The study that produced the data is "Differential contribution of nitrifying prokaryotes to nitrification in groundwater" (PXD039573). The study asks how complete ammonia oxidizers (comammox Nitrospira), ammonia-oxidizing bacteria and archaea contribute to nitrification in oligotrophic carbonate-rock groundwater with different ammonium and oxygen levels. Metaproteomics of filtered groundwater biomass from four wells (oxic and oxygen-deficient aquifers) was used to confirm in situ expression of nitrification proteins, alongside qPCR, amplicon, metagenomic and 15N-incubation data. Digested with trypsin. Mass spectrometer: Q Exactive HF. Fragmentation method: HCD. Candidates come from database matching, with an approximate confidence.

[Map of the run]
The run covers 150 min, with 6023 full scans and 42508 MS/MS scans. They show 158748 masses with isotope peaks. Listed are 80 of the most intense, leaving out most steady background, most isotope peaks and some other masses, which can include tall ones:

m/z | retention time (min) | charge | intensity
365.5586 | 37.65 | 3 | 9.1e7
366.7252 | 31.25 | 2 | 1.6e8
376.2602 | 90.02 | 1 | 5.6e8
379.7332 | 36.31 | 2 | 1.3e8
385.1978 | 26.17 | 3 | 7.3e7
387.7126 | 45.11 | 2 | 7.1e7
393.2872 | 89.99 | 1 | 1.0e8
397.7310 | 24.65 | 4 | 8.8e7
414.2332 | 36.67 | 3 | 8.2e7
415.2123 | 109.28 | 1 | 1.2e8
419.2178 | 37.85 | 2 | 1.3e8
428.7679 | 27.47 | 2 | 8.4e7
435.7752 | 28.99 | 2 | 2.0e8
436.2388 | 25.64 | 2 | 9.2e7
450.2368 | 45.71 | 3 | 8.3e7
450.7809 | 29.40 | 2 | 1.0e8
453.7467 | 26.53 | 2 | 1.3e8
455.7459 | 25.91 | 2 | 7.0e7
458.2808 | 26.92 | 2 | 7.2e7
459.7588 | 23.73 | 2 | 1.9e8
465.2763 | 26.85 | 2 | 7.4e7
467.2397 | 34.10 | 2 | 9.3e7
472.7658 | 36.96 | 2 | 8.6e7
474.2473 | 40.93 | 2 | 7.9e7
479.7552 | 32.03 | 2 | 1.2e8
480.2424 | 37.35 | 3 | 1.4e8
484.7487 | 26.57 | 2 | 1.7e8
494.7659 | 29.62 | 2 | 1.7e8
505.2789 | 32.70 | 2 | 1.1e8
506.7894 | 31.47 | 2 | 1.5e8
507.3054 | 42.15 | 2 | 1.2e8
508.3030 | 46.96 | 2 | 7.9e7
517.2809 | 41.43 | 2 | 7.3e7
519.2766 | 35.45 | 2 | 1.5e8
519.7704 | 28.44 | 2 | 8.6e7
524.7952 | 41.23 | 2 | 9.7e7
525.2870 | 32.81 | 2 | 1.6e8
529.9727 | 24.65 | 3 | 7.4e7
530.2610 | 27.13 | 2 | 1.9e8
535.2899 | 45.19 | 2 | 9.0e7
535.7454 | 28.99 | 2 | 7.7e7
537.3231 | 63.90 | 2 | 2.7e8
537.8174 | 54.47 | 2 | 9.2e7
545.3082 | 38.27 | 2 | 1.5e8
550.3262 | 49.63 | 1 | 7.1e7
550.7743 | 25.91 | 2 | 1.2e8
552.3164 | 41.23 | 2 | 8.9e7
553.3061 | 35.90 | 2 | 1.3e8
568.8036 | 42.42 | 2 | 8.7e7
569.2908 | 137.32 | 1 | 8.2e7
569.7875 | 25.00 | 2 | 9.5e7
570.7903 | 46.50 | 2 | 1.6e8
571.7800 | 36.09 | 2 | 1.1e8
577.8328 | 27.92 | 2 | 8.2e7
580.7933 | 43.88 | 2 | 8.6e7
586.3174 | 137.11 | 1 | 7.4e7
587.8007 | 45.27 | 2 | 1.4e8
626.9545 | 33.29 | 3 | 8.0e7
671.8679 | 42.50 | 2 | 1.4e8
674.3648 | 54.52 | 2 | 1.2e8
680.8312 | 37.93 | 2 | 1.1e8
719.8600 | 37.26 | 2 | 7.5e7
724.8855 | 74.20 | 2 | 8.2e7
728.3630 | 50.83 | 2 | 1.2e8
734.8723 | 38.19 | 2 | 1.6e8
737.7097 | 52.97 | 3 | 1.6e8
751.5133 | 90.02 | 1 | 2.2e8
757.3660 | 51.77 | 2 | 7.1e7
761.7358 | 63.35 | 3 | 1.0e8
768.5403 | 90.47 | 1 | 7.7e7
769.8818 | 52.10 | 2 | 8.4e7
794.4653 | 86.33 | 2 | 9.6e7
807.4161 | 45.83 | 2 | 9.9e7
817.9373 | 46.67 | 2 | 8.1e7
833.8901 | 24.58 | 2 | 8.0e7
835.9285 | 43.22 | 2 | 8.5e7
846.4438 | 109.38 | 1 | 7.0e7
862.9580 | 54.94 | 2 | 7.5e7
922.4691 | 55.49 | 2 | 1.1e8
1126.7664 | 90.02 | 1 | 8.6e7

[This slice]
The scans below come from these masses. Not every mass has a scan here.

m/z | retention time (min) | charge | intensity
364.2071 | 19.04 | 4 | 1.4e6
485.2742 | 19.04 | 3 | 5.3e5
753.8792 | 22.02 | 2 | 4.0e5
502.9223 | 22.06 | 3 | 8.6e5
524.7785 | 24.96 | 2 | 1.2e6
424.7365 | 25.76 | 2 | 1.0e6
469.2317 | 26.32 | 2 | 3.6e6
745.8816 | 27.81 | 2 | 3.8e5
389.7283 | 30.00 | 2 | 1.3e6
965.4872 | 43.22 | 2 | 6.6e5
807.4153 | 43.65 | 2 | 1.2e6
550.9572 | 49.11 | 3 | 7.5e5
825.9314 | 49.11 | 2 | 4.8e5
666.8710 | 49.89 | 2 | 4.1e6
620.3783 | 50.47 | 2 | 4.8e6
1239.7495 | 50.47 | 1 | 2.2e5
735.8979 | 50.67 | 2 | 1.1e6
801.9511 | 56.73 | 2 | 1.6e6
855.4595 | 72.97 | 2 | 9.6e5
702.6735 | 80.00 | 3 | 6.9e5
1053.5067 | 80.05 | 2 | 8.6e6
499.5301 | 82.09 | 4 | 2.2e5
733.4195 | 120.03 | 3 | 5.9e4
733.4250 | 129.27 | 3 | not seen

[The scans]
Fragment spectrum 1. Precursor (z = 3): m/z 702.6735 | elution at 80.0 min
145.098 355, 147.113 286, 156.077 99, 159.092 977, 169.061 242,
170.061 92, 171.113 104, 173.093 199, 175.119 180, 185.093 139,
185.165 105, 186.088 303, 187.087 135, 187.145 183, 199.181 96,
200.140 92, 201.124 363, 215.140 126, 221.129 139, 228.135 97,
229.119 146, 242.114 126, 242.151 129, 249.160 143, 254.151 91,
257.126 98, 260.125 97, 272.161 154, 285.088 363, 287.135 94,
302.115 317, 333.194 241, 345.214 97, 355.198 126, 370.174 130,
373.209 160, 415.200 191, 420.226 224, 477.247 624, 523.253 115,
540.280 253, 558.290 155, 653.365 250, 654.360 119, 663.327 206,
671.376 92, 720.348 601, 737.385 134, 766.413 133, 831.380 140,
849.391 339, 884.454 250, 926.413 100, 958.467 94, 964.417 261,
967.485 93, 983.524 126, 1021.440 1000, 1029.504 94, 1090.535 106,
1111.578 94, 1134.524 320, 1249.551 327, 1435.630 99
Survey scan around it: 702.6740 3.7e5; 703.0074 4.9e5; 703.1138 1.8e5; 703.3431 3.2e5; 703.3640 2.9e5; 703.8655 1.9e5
Marked peaks:
| m/z | ion |
|---|---|
| 147.11 | y(1) |
| 333.19 | y(2) |
| 420.23 | y(3) |
| 477.25 | y(4) |
| 663.33 | y(5) |
| 720.35 | y(6) |
| 849.39 | y(7) |
| 964.42 | y(8) |
| 1021.44 | y(9) |
| 1134.52 | y(10) |
| 1249.55 | y(11) |
| 1435.63 | y(12) |
| 186.09 | b(2) |
| 287.14 | b(3) |
| 558.29 | b(6) |
| 671.38 | b(7) |
| 831.38 | y(7)-H2O |
| 169.06 | b(2)-NH3 |
| 370.17 | b(4)-H2O |
| 540.28 | b(6)-H2O |
| 653.37 | b(7)-H2O |
| 171.11 | GL internal |
| 201.12 | DL-CO internal |
| 229.12 | DL internal |
| 242.11 | TTG-H2O internal |
| 254.15 | TGL-H2O internal |
| 260.13 | TTG internal |
| 272.16 | TGL internal |
| 302.12 | WD internal |
| 373.21 | TTGL internal |
| 415.20 | IWD internal |
| 159.09 | W immonium |
Peptide: GQTTGLIWDLGDEGWGSWK
Posterior probability: 99%
Alternatives: none

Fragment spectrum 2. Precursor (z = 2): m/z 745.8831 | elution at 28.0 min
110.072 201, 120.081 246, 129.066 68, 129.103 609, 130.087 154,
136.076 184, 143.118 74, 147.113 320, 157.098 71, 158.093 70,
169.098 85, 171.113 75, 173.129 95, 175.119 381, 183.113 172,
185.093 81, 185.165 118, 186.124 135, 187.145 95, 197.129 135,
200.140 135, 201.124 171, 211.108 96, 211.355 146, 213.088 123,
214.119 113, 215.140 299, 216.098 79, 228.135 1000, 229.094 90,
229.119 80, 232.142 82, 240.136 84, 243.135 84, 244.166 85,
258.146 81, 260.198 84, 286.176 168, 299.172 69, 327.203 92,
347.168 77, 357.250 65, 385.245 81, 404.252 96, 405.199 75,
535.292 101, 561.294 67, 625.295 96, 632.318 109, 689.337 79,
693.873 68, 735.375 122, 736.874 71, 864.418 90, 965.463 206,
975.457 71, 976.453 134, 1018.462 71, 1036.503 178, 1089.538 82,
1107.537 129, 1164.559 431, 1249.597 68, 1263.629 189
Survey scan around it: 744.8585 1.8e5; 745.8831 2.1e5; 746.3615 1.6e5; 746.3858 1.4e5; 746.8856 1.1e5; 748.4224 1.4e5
Marked peaks:
| m/z | ion |
|---|---|
| 147.11 | y(1) |
| 404.25 | y(3) |
| 535.29 | y(4) |
| 735.38 | y(6) |
| 864.42 | y(7) |
| 965.46 | y(8) |
| 1036.50 | y(9) |
| 1107.54 | y(10) |
| 1164.56 | y(11) |
| 1263.63 | y(12) |
| 632.32 | y(12)(2+) |
| 689.34 | y(13)(2+) |
| 228.14 | b(2) |
| 327.20 | b(3) |
| 129.10 | y(1)-H2O |
| 130.09 | y(1)-NH3 |
| 258.15 | y(2)-H2O |
| 1089.54 | y(10)-H2O |
| 211.11 | b(2)-NH3 |
| 200.14 | a(2) |
| 736.87 | p-H2O(2+) |
| 129.07 | GA internal |
| 157.10 | VG internal |
| 186.12 | NV-CO internal |
| 214.12 | NV internal |
| 299.17 | VGAA internal |
Peptide: INVGAATEAEMKEK
Posterior probability: 99%
Alternatives: none

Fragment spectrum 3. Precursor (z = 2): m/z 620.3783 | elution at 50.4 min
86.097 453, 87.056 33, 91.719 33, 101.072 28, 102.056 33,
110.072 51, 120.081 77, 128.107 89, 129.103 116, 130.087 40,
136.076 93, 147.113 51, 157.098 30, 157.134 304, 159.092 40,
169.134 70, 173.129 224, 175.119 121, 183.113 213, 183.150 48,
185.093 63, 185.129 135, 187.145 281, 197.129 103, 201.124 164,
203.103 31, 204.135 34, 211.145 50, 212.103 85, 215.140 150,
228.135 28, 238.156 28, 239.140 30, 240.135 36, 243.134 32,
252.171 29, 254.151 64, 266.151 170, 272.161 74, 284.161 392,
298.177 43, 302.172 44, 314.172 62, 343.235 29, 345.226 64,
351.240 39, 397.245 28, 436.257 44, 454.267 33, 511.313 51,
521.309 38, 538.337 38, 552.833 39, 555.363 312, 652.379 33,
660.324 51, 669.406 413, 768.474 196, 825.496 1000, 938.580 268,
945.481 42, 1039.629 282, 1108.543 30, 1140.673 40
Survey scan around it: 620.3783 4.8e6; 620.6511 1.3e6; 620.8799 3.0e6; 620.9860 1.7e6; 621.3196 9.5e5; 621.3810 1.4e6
Marked peaks:
| m/z | ion |
|---|---|
| 175.12 | y(1) |
| 345.23 | y(3) |
| 555.36 | y(5) |
| 669.41 | y(6) |
| 768.47 | y(7) |
| 825.50 | y(8) |
| 938.58 | y(9) |
| 1039.63 | y(10) |
| 1140.67 | y(11) |
| 201.12 | b(2) |
| 302.17 | b(3) |
| 538.34 | y(5)-NH3 |
| 652.38 | y(6)-NH3 |
| 511.31 | y(10)-H2O(2+) |
| 183.11 | b(2)-H2O |
| 284.16 | b(3)-H2O |
| 397.25 | b(4)-H2O |
| 454.27 | b(5)-H2O |
| 173.13 | a(2) |
| 129.10 | GV-CO internal |
| 157.10 | GV internal |
| 183.15 | PL-CO internal |
| 185.09 | TT-H2O internal |
| 187.15 | TL-CO internal |
| 197.13 | TL-H2O internal |
| 203.10 | TT internal |
| 211.15 | PL internal |
| 212.10 | NP internal |
| 215.14 | TL internal |
| 254.15 | TLG-H2O internal |
| 272.16 | TLG internal |
| 86.10 | L/I immonium |
| 87.06 | N immonium |
Peptide: VTTLGVNPLGIR
Posterior probability: 99%
Alternatives: none

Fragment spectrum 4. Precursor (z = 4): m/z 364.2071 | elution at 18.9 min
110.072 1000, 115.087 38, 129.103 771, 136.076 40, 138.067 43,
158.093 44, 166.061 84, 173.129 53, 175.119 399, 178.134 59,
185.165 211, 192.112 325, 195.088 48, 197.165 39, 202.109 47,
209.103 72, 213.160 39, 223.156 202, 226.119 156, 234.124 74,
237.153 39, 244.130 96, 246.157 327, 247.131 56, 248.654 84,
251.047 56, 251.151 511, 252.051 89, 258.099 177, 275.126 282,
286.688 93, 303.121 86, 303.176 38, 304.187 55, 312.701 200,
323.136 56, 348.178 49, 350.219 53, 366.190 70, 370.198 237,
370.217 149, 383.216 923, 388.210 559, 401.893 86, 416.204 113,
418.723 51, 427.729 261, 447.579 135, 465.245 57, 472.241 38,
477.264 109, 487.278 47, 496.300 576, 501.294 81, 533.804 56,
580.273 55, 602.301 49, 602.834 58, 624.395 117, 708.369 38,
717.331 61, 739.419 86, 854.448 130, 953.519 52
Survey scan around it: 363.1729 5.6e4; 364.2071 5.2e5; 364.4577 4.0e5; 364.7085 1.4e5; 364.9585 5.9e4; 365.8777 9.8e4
Marked peaks:
| m/z | ion |
|---|---|
| 175.12 | y(1) |
| 246.16 | y(2) |
| 383.22 | y(3) |
| 192.11 | y(3)(2+) |
| 739.42 | y(6) |
| 370.22 | y(6)(2+) |
| 854.45 | y(7) |
| 427.73 | y(7)(2+) |
| 953.52 | y(8) |
| 477.26 | y(8)(2+) |
| 533.80 | y(9)(2+) |
| 401.89 | y(10)(3+) |
| 447.58 | y(11)(3+) |
| 251.15 | b(2) |
| 388.21 | b(3) |
| 501.29 | b(4) |
| 158.09 | y(1)-NH3 |
| 366.19 | y(3)-NH3 |
| 418.72 | y(7)-H2O(2+) |
| 370.20 | b(3)-H2O |
| 223.16 | a(2) |
| 185.17 | LV-CO internal |
| 209.10 | HA internal |
| 213.16 | LV internal |
| 247.13 | HH-CO internal |
| 275.13 | HH internal |
| 350.22 | HLV internal |
| 465.25 | HLVD internal |
| 472.24 | VDEK internal |
| 487.28 | HHLV internal |
| 110.07 | H immonium |
Peptide: LHHLVDEKVHAR
Posterior probability: 99%
Alternatives: none

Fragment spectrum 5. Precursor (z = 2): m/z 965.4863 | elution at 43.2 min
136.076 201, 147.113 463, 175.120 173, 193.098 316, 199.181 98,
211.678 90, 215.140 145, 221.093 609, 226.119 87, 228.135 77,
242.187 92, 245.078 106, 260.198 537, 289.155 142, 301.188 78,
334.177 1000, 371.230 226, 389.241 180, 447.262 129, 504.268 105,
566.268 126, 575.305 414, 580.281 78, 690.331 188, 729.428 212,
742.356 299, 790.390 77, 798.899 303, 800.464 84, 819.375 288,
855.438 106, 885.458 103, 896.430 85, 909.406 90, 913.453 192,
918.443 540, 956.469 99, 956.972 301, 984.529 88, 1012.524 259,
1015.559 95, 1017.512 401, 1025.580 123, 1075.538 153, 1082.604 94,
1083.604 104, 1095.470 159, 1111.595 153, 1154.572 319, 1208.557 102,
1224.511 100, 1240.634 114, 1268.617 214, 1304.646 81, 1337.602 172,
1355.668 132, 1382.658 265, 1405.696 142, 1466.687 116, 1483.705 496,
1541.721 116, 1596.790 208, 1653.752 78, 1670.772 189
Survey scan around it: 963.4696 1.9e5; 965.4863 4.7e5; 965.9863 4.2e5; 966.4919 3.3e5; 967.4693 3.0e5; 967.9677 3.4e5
Marked peaks:
| m/z | ion |
|---|---|
| 147.11 | y(1) |
| 260.20 | y(2) |
| 389.24 | y(3) |
| 504.27 | y(4) |
| 575.31 | y(5) |
| 690.33 | y(6) |
| 819.38 | y(7) |
| 918.44 | y(8) |
| 1017.51 | y(9) |
| 1154.57 | y(10) |
| 1268.62 | y(11) |
| 1382.66 | y(12) |
| 1483.71 | y(13) |
| 742.36 | y(13)(2+) |
| 1596.79 | y(14) |
| 798.90 | y(14)(2+) |
| 855.44 | y(15)(2+) |
| 221.09 | b(2) |
| 334.18 | b(3) |
| 447.26 | b(4) |
| 913.45 | b(8) |
| 1012.52 | b(9) |
| 1111.60 | b(10) |
| 1240.63 | b(11) |
| 1355.67 | b(12) |
| 1541.72 | b(14) |
| 1670.77 | b(15) |
| 242.19 | y(2)-H2O |
| 371.23 | y(3)-H2O |
| 1466.69 | y(13)-NH3 |
| 790.39 | y(14)-NH3(2+) |
| 896.43 | b(8)-NH3 |
| 1653.75 | b(15)-NH3 |
| 193.10 | a(2) |
| 885.46 | a(8) |
| 984.53 | a(9) |
| 1083.60 | a(10) |
| 956.97 | p-NH3(2+) |
| 215.14 | IT internal |
| 245.08 | ED internal |
| 136.08 | Y immonium |
Peptide: GYIITNNHVVEDADELK
Posterior probability: 99%
Alternatives: none

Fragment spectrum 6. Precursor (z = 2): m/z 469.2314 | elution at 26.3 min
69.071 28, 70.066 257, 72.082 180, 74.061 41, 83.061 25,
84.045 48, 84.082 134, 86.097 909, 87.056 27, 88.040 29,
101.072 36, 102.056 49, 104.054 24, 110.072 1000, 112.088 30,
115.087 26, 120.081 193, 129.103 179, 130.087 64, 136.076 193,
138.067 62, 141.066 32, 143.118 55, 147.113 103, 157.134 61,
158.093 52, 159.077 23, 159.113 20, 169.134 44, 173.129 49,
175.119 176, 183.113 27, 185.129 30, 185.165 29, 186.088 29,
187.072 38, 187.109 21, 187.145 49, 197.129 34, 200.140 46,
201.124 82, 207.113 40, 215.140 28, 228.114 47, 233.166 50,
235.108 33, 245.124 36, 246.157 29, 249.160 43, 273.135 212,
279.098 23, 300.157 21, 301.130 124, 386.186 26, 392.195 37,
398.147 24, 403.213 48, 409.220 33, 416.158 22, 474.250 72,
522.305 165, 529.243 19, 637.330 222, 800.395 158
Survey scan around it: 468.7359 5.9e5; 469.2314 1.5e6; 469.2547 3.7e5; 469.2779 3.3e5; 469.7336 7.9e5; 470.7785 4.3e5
Marked peaks:
| m/z | ion |
|---|---|
| 175.12 | y(1) |
| 409.22 | y(3) |
| 522.31 | y(4) |
| 637.33 | y(5) |
| 800.40 | y(6) |
| 301.13 | b(2) |
| 416.16 | b(3) |
| 529.24 | b(4) |
| 158.09 | y(1)-NH3 |
| 245.12 | y(2)-NH3 |
| 392.20 | y(3)-NH3 |
| 398.15 | b(3)-H2O |
| 273.14 | a(2) |
| 207.11 | FS-CO internal |
| 235.11 | FS internal |
| 279.10 | YD internal |
| 86.10 | L/I immonium |
| 88.04 | D immonium |
| 110.07 | H immonium |
| 112.09 | R-NH3 immonium |
| 120.08 | F immonium |
| 136.08 | Y immonium |
Peptide: HYDIFSR
Posterior probability: 98%
Alternatives: none

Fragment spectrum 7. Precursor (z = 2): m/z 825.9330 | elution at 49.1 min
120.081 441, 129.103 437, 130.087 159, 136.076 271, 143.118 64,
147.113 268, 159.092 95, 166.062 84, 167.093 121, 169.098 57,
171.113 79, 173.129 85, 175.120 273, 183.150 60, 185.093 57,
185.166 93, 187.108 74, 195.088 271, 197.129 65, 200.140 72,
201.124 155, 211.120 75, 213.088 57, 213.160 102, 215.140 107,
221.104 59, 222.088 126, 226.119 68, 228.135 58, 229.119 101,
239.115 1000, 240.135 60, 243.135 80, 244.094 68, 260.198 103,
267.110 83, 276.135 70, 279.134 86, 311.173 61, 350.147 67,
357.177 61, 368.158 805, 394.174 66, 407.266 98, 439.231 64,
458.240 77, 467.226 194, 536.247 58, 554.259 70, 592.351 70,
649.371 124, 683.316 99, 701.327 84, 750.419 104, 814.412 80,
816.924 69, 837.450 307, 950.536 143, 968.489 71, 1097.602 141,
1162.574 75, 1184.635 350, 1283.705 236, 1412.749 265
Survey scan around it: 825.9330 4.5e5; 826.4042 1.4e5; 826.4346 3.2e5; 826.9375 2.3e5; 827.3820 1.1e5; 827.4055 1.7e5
Marked peaks:
| m/z | ion |
|---|---|
| 147.11 | y(1) |
| 260.20 | y(2) |
| 407.27 | y(3) |
| 592.35 | y(6) |
| 649.37 | y(7) |
| 750.42 | y(8) |
| 837.45 | y(9) |
| 950.54 | y(10) |
| 1097.60 | y(11) |
| 1184.64 | y(12) |
| 1283.71 | y(13) |
| 1412.75 | y(14) |
| 239.12 | b(2) |
| 368.16 | b(3) |
| 467.23 | b(4) |
| 554.26 | b(5) |
| 701.33 | b(6) |
| 814.41 | b(7) |
| 129.10 | y(1)-H2O |
| 130.09 | y(1)-NH3 |
| 221.10 | b(2)-H2O |
| 350.15 | b(3)-H2O |
| 536.25 | b(5)-H2O |
| 683.32 | b(6)-H2O |
| 211.12 | a(2) |
| 439.23 | a(4) |
| 816.92 | p-H2O(2+) |
| 169.10 | VS-H2O internal |
| 173.13 | IS-CO internal |
| 187.11 | VS internal |
| 201.12 | IS internal |
| 229.12 | EV internal |
| 267.11 | HE internal |
| 276.14 | GAF internal |
| 120.08 | F immonium |
Peptide: THEVSFISTGGGAFLK
Posterior probability: 99%
Alternatives: none

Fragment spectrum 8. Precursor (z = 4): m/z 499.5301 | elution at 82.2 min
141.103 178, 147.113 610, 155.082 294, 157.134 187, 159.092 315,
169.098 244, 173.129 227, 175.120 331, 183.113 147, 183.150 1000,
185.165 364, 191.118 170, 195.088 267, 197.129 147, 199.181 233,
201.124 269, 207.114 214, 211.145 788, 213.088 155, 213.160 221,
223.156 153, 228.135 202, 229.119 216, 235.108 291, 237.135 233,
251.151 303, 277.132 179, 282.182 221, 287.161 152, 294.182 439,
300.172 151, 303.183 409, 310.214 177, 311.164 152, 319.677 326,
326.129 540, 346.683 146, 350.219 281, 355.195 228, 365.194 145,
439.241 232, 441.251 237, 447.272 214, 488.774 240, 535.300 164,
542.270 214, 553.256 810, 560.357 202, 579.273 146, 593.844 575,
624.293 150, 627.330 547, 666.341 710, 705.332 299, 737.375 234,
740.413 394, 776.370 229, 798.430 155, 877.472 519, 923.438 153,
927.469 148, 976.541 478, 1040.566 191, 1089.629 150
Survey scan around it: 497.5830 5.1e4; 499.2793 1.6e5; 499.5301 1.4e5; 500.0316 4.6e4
Marked peaks:
| m/z | ion |
|---|---|
| 147.11 | y(1) |
| 294.18 | y(2) |
| 441.25 | y(3) |
| 627.33 | y(4) |
| 740.41 | y(5) |
| 877.47 | y(6) |
| 439.24 | y(6)(2+) |
| 976.54 | y(7) |
| 488.77 | y(7)(2+) |
| 1089.63 | y(8) |
| 593.84 | y(9)(2+) |
| 326.13 | b(3) |
| 553.26 | b(5) |
| 277.13 | b(5)(2+) |
| 666.34 | b(6) |
| 737.38 | b(7) |
| 282.18 | API internal |
| 310.21 | PIV internal |
| 350.22 | IVH internal |
| 365.19 | HIN internal |
| 447.27 | PIVH internal |
| 560.36 | PIVHI internal |
| 159.09 | W immonium |
Peptide: MGHINLAAPIVHIWFFK via the M+1 peak
Posterior probability: 99%
Alternatives: none

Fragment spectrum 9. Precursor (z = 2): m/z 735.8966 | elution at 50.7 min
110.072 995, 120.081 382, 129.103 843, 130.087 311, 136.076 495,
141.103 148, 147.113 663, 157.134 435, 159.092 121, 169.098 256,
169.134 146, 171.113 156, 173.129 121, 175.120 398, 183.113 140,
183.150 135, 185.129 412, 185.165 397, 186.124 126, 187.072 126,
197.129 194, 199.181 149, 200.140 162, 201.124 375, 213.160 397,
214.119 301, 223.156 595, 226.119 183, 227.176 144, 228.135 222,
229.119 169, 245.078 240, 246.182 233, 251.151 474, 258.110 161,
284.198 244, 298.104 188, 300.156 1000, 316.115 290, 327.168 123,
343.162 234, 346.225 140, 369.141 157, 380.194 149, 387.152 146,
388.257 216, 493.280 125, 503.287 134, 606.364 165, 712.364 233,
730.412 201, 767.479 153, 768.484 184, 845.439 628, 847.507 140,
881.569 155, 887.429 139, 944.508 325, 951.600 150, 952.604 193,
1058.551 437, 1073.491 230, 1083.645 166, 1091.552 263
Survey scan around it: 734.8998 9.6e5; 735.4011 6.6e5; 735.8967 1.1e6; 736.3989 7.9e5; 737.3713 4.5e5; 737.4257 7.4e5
Marked peaks:
| m/z | ion |
|---|---|
| 147.11 | y(1) |
| 246.18 | y(2) |
| 388.26 | y(4) |
| 503.29 | y(5) |
| 730.41 | y(7) |
| 845.44 | y(8) |
| 944.51 | y(9) |
| 1058.55 | y(10) |
| 185.13 | b(2) |
| 300.16 | b(3) |
| 129.10 | y(1)-H2O |
| 130.09 | y(1)-NH3 |
| 157.13 | a(2) |
| 258.11 | DAA internal |
| 343.16 | DLN internal |
Peptide: LADLNVDNLDAAVK
Posterior probability: 99%
Alternatives: none

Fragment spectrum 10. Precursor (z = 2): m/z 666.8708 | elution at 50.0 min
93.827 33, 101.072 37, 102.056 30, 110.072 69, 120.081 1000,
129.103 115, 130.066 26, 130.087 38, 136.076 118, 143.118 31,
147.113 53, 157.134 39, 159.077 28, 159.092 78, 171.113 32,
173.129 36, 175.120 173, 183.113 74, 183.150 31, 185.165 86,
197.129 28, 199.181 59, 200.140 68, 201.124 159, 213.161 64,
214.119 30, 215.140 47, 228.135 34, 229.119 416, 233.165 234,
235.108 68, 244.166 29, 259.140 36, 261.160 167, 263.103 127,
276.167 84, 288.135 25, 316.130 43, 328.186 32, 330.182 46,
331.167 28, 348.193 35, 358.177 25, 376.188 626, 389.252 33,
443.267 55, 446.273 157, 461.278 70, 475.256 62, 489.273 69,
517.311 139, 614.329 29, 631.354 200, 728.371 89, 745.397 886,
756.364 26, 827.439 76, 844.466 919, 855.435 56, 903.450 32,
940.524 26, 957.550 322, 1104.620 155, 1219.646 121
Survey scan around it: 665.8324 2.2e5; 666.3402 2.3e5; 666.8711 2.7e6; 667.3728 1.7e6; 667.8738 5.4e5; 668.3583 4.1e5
Marked peaks:
| m/z | ion |
|---|---|
| 175.12 | y(1) |
| 276.17 | y(2) |
| 389.25 | y(3) |
| 446.27 | y(4) |
| 517.31 | y(5) |
| 631.35 | y(6) |
| 745.40 | y(7) |
| 844.47 | y(8) |
| 957.55 | y(9) |
| 1104.62 | y(10) |
| 1219.65 | y(11) |
| 229.12 | b(2) |
| 376.19 | b(3) |
| 489.27 | b(4) |
| 259.14 | y(2)-NH3 |
| 614.33 | y(6)-NH3 |
| 728.37 | y(7)-NH3 |
| 827.44 | y(8)-NH3 |
| 940.52 | y(9)-NH3 |
| 358.18 | b(3)-H2O |
| 201.12 | a(2) |
| 348.19 | a(3) |
| 461.28 | a(4) |
| 143.12 | GI-CO internal |
| 171.11 | GI internal |
| 185.17 | LV-CO internal |
| 197.13 | IT-H2O internal |
| 213.16 | LV internal |
| 214.12 | VN internal |
| 215.14 | IT internal |
| 233.17 | FL-CO internal |
| 235.11 | DF-CO internal |
| 261.16 | FL internal |
| 263.10 | DF internal |
| 475.26 | DFLV internal |
| 120.08 | F immonium |
Peptide: IDFLVNNAGITR
Posterior probability: 99%
Alternatives: none

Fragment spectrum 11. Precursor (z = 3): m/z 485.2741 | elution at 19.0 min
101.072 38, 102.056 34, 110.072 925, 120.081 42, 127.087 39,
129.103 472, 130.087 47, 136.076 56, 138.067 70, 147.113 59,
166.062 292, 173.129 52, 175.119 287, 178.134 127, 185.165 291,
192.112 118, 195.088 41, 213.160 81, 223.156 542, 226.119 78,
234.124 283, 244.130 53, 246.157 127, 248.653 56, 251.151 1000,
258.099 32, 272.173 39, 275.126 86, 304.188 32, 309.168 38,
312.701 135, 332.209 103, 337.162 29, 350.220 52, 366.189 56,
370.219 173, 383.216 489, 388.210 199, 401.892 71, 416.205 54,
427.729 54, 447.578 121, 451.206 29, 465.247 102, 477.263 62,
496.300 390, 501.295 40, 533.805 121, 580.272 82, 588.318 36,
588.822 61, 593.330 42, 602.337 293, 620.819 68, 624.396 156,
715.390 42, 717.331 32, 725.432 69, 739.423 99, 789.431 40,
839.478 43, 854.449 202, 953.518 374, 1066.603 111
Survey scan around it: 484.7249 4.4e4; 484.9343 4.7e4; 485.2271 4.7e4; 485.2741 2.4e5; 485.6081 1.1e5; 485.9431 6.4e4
The same neutral mass as scan 4, at another charge and at about the same time. The peaks in common include that scan's y(6)(2+), y(7), y(7)(2+), y(8), y(8)(2+), y(9)(2+), y(10)(3+) and y(11)(3+).
Marked peaks:
| m/z | ion |
|---|---|
| 175.12 | y(1) |
| 246.16 | y(2) |
| 383.22 | y(3) |
| 192.11 | y(3)(2+) |
| 739.42 | y(6) |
| 370.22 | y(6)(2+) |
| 854.45 | y(7) |
| 427.73 | y(7)(2+) |
| 953.52 | y(8) |
| 477.26 | y(8)(2+) |
| 1066.60 | y(9) |
| 533.81 | y(9)(2+) |
| 602.34 | y(10)(2+) |
| 401.89 | y(10)(3+) |
| 447.58 | y(11)(3+) |
| 251.15 | b(2) |
| 388.21 | b(3) |
| 501.30 | b(4) |
| 715.39 | b(6) |
| 366.19 | y(3)-NH3 |
| 593.33 | y(10)-H2O(2+) |
| 223.16 | a(2) |
| 185.17 | LV-CO internal |
| 213.16 | LV internal |
| 275.13 | HH internal |
| 350.22 | HLV internal |
| 465.25 | HLVD internal |
| 102.06 | E immonium |
| 110.07 | H immonium |
Peptide: LHHLVDEKVHAR
Posterior probability: 99%
Alternatives: none

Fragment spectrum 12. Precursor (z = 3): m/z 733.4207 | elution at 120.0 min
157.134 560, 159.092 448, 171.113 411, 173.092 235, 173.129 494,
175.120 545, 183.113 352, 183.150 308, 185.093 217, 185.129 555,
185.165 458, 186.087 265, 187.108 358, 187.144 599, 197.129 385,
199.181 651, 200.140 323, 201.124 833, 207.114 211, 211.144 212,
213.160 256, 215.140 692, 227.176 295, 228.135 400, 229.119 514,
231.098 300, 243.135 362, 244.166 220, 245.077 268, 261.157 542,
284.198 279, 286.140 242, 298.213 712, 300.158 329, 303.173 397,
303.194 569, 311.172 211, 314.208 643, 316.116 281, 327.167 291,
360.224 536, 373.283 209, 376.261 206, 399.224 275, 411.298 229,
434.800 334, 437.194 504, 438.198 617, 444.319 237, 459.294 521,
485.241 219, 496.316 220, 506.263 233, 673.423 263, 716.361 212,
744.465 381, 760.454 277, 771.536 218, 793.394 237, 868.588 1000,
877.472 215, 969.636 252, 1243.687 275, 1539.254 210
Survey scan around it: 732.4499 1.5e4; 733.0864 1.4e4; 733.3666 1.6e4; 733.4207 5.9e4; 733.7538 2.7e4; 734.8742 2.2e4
Marked peaks:
| m/z | ion |
|---|---|
| 261.16 | y(2) |
| 360.22 | y(3) |
| 459.29 | y(4) |
| 673.42 | y(6) |
| 760.45 | y(7) |
| 185.13 | b(2) |
| 298.21 | b(3) |
| 411.30 | b(4) |
| 157.13 | a(2) |
Peptide: ALIIIAEDVEGEALSTLVVNK via the M+1 peak
Posterior probability: 90%
Alternatives: none

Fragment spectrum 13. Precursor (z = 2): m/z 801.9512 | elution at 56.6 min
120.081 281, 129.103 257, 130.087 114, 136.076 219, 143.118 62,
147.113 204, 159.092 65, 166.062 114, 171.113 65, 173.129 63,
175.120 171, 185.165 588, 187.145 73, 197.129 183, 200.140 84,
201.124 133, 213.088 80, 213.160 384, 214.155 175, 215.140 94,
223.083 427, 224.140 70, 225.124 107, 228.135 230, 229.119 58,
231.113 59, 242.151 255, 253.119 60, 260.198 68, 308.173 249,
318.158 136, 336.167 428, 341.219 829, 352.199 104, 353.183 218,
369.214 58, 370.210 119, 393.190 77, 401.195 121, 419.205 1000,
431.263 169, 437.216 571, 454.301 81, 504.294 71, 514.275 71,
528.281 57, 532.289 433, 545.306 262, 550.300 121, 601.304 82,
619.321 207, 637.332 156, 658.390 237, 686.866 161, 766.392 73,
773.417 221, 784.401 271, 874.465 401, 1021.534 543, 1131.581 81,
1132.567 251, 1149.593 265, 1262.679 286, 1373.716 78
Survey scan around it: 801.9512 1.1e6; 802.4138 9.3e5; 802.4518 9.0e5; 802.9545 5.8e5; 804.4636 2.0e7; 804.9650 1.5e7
Marked peaks:
| m/z | ion |
|---|---|
| 147.11 | y(1) |
| 260.20 | y(2) |
| 431.26 | y(4) |
| 545.31 | y(5) |
| 658.39 | y(6) |
| 773.42 | y(7) |
| 874.47 | y(8) |
| 1021.53 | y(9) |
| 1149.59 | y(10) |
| 1262.68 | y(11) |
| 213.16 | b(2) |
| 341.22 | b(3) |
| 454.30 | b(4) |
| 129.10 | y(1)-H2O |
| 130.09 | y(1)-NH3 |
| 528.28 | y(5)-NH3 |
| 1131.58 | y(10)-H2O |
| 1132.57 | y(10)-NH3 |
| 1373.72 | y(12)-NH3 |
| 686.87 | y(12)-H2O(2+) |
| 185.17 | a(2) |
| 200.14 | VQ-CO internal |
| 201.12 | DI-CO internal |
| 214.16 | QL-CO internal |
| 228.14 | VQ internal |
| 229.12 | DI internal |
| 242.15 | QL internal |
| 370.21 | QLQ internal |
| 120.08 | F immonium |
Peptide: LVQLQFTDINGNIK
Posterior probability: 99%
Alternatives: none

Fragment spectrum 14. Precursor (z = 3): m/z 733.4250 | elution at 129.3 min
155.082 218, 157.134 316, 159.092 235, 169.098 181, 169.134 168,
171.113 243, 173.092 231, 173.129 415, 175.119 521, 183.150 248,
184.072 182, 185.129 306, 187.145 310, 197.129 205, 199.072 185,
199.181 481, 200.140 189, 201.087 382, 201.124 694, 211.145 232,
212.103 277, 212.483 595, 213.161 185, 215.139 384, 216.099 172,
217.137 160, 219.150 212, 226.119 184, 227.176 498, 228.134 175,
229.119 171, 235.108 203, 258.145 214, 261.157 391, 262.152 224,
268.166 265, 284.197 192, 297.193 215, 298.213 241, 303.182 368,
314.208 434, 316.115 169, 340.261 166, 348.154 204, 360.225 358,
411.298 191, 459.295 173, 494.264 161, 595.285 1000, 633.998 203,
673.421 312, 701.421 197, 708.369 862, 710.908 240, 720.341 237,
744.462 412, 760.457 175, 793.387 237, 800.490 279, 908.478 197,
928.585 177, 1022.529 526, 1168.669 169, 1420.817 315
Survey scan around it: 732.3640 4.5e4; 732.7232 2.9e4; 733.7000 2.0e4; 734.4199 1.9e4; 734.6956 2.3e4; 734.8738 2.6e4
Marked peaks:
| m/z | ion |
|---|---|
| 261.16 | y(2) |
| 360.23 | y(3) |
| 459.30 | y(4) |
| 673.42 | y(6) |
| 760.46 | y(7) |
| 185.13 | b(2) |
| 298.21 | b(3) |
| 411.30 | b(4) |
| 157.13 | a(2) |
Peptide: ALIIIAEDVEGEALSTLVVNK via the M+1 peak
Posterior probability: 90%
Alternatives: none

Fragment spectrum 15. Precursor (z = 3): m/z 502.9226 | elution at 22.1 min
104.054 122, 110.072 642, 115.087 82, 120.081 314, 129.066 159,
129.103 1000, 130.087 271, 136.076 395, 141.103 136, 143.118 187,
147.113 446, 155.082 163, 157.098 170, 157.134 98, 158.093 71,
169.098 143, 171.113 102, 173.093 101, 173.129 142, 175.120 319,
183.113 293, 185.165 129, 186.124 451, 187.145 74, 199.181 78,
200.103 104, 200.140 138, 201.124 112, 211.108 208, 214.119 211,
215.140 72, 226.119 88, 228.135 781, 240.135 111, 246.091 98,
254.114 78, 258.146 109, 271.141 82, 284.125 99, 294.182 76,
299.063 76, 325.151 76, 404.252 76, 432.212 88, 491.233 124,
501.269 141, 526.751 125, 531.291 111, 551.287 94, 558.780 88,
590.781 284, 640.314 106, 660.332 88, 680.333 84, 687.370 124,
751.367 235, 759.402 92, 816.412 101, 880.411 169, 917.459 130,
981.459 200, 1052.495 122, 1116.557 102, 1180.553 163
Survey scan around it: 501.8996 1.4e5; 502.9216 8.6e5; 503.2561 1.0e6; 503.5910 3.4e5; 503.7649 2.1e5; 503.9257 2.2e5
Compared with scan 2, this peptide measures about 15.99 Da heavier. Shared peaks include that scan's b(2), y(1) and y(3). Shifted by that mass: scan 2's y(4) to 551.29, y(6) to 751.37, y(7) to 880.41, y(8) to 981.46, y(9) to 1052.50.
Marked peaks:
| m/z | ion |
|---|---|
| 147.11 | y(1) |
| 404.25 | y(3) |
| 551.29 | y(4) |
| 680.33 | y(5) |
| 751.37 | y(6) |
| 880.41 | y(7) |
| 981.46 | y(8) |
| 491.23 | y(8)(2+) |
| 1052.50 | y(9) |
| 526.75 | y(9)(2+) |
| 1180.55 | y(11) |
| 590.78 | y(11)(2+) |
| 640.31 | y(12)(2+) |
| 228.14 | b(2) |
| 129.10 | y(1)-H2O |
| 130.09 | y(1)-NH3 |
| 258.15 | y(2)-H2O |
| 687.37 | y(6)-CH4SO |
| 816.41 | y(7)-CH4SO |
| 917.46 | y(8)-CH4SO |
| 1116.56 | y(11)-CH4SO |
| 558.78 | y(11)-CH4SO(2+) |
| 211.11 | b(2)-NH3 |
| 200.14 | a(2) |
| 200.10 | GAA internal |
| 271.14 | NVG internal |
| 104.05 | M immonium |
Peptide: INVGAATEAEM[Oxidation]KEK
Posterior probability: 99%
Alternatives: none

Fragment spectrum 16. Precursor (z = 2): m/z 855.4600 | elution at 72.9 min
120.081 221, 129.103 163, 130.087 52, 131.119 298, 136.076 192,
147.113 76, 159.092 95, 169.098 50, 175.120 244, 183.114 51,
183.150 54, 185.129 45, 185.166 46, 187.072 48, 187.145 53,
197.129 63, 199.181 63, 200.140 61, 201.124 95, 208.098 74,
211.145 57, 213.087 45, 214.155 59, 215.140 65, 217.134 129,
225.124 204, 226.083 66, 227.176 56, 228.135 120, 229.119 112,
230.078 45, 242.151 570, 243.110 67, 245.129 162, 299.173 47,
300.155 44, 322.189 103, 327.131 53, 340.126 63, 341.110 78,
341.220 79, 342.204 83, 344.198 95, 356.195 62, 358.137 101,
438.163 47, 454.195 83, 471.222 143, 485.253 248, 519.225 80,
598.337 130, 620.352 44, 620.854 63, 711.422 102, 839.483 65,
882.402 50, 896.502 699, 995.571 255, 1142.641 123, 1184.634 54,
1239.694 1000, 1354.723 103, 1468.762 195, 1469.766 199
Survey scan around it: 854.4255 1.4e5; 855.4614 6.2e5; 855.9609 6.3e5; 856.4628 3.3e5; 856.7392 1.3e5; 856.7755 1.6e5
Marked peaks:
| m/z | ion |
|---|---|
| 175.12 | y(1) |
| 322.19 | y(2) |
| 485.25 | y(3) |
| 598.34 | y(4) |
| 711.42 | y(5) |
| 839.48 | y(6) |
| 896.50 | y(7) |
| 995.57 | y(8) |
| 1142.64 | y(9) |
| 1239.69 | y(10) |
| 620.35 | y(10)(2+) |
| 1354.72 | y(11) |
| 1468.76 | y(12) |
| 242.15 | b(2) |
| 356.20 | b(3) |
| 471.22 | b(4) |
| 225.12 | b(2)-NH3 |
| 454.20 | b(4)-NH3 |
| 214.16 | a(2) |
| 199.18 | LI-CO internal |
| 213.09 | DP internal |
| 217.13 | PF-CO internal |
| 227.18 | LI internal |
| 230.08 | ND internal |
| 243.11 | QN internal |
| 245.13 | PF internal |
| 299.17 | GQL internal |
| 327.13 | NDP internal |
| 344.20 | PFV internal |
| 358.14 | QND internal |
| 120.08 | F immonium |
| 136.08 | Y immonium |
| 620.85 | y(10)(2+) iso1 |
| 1469.77 | y(12) iso1 |
Peptide: LQNDPFVGQLIYFR
Posterior probability: 99%
Alternatives: none

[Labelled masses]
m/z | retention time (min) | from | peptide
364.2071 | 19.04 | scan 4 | LHHLVDEKVHAR
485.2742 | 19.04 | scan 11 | LHHLVDEKVHAR
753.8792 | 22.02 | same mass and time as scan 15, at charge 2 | INVGAATEAEM[Oxidation]KEK
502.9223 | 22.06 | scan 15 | INVGAATEAEM[Oxidation]KEK
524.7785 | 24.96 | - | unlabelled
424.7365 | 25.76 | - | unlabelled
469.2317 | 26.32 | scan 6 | HYDIFSR
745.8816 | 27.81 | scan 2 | INVGAATEAEMKEK
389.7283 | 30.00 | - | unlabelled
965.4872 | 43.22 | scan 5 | GYIITNNHVVEDADELK
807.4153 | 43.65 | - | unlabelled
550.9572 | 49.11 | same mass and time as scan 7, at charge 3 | THEVSFISTGGGAFLK
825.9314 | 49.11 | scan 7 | THEVSFISTGGGAFLK
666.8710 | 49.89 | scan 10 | IDFLVNNAGITR
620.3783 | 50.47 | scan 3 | VTTLGVNPLGIR
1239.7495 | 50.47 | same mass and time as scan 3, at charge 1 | VTTLGVNPLGIR
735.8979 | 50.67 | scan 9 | LADLNVDNLDAAVK
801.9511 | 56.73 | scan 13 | LVQLQFTDINGNIK
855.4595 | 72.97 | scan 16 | LQNDPFVGQLIYFR
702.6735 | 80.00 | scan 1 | GQTTGLIWDLGDEGWGSWK
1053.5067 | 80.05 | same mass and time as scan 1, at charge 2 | GQTTGLIWDLGDEGWGSWK
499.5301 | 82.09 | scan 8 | MGHINLAAPIVHIWFFK via the M+1 peak
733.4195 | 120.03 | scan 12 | ALIIIAEDVEGEALSTLVVNK via the M+1 peak
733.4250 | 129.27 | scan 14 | ALIIIAEDVEGEALSTLVVNK via the M+1 peak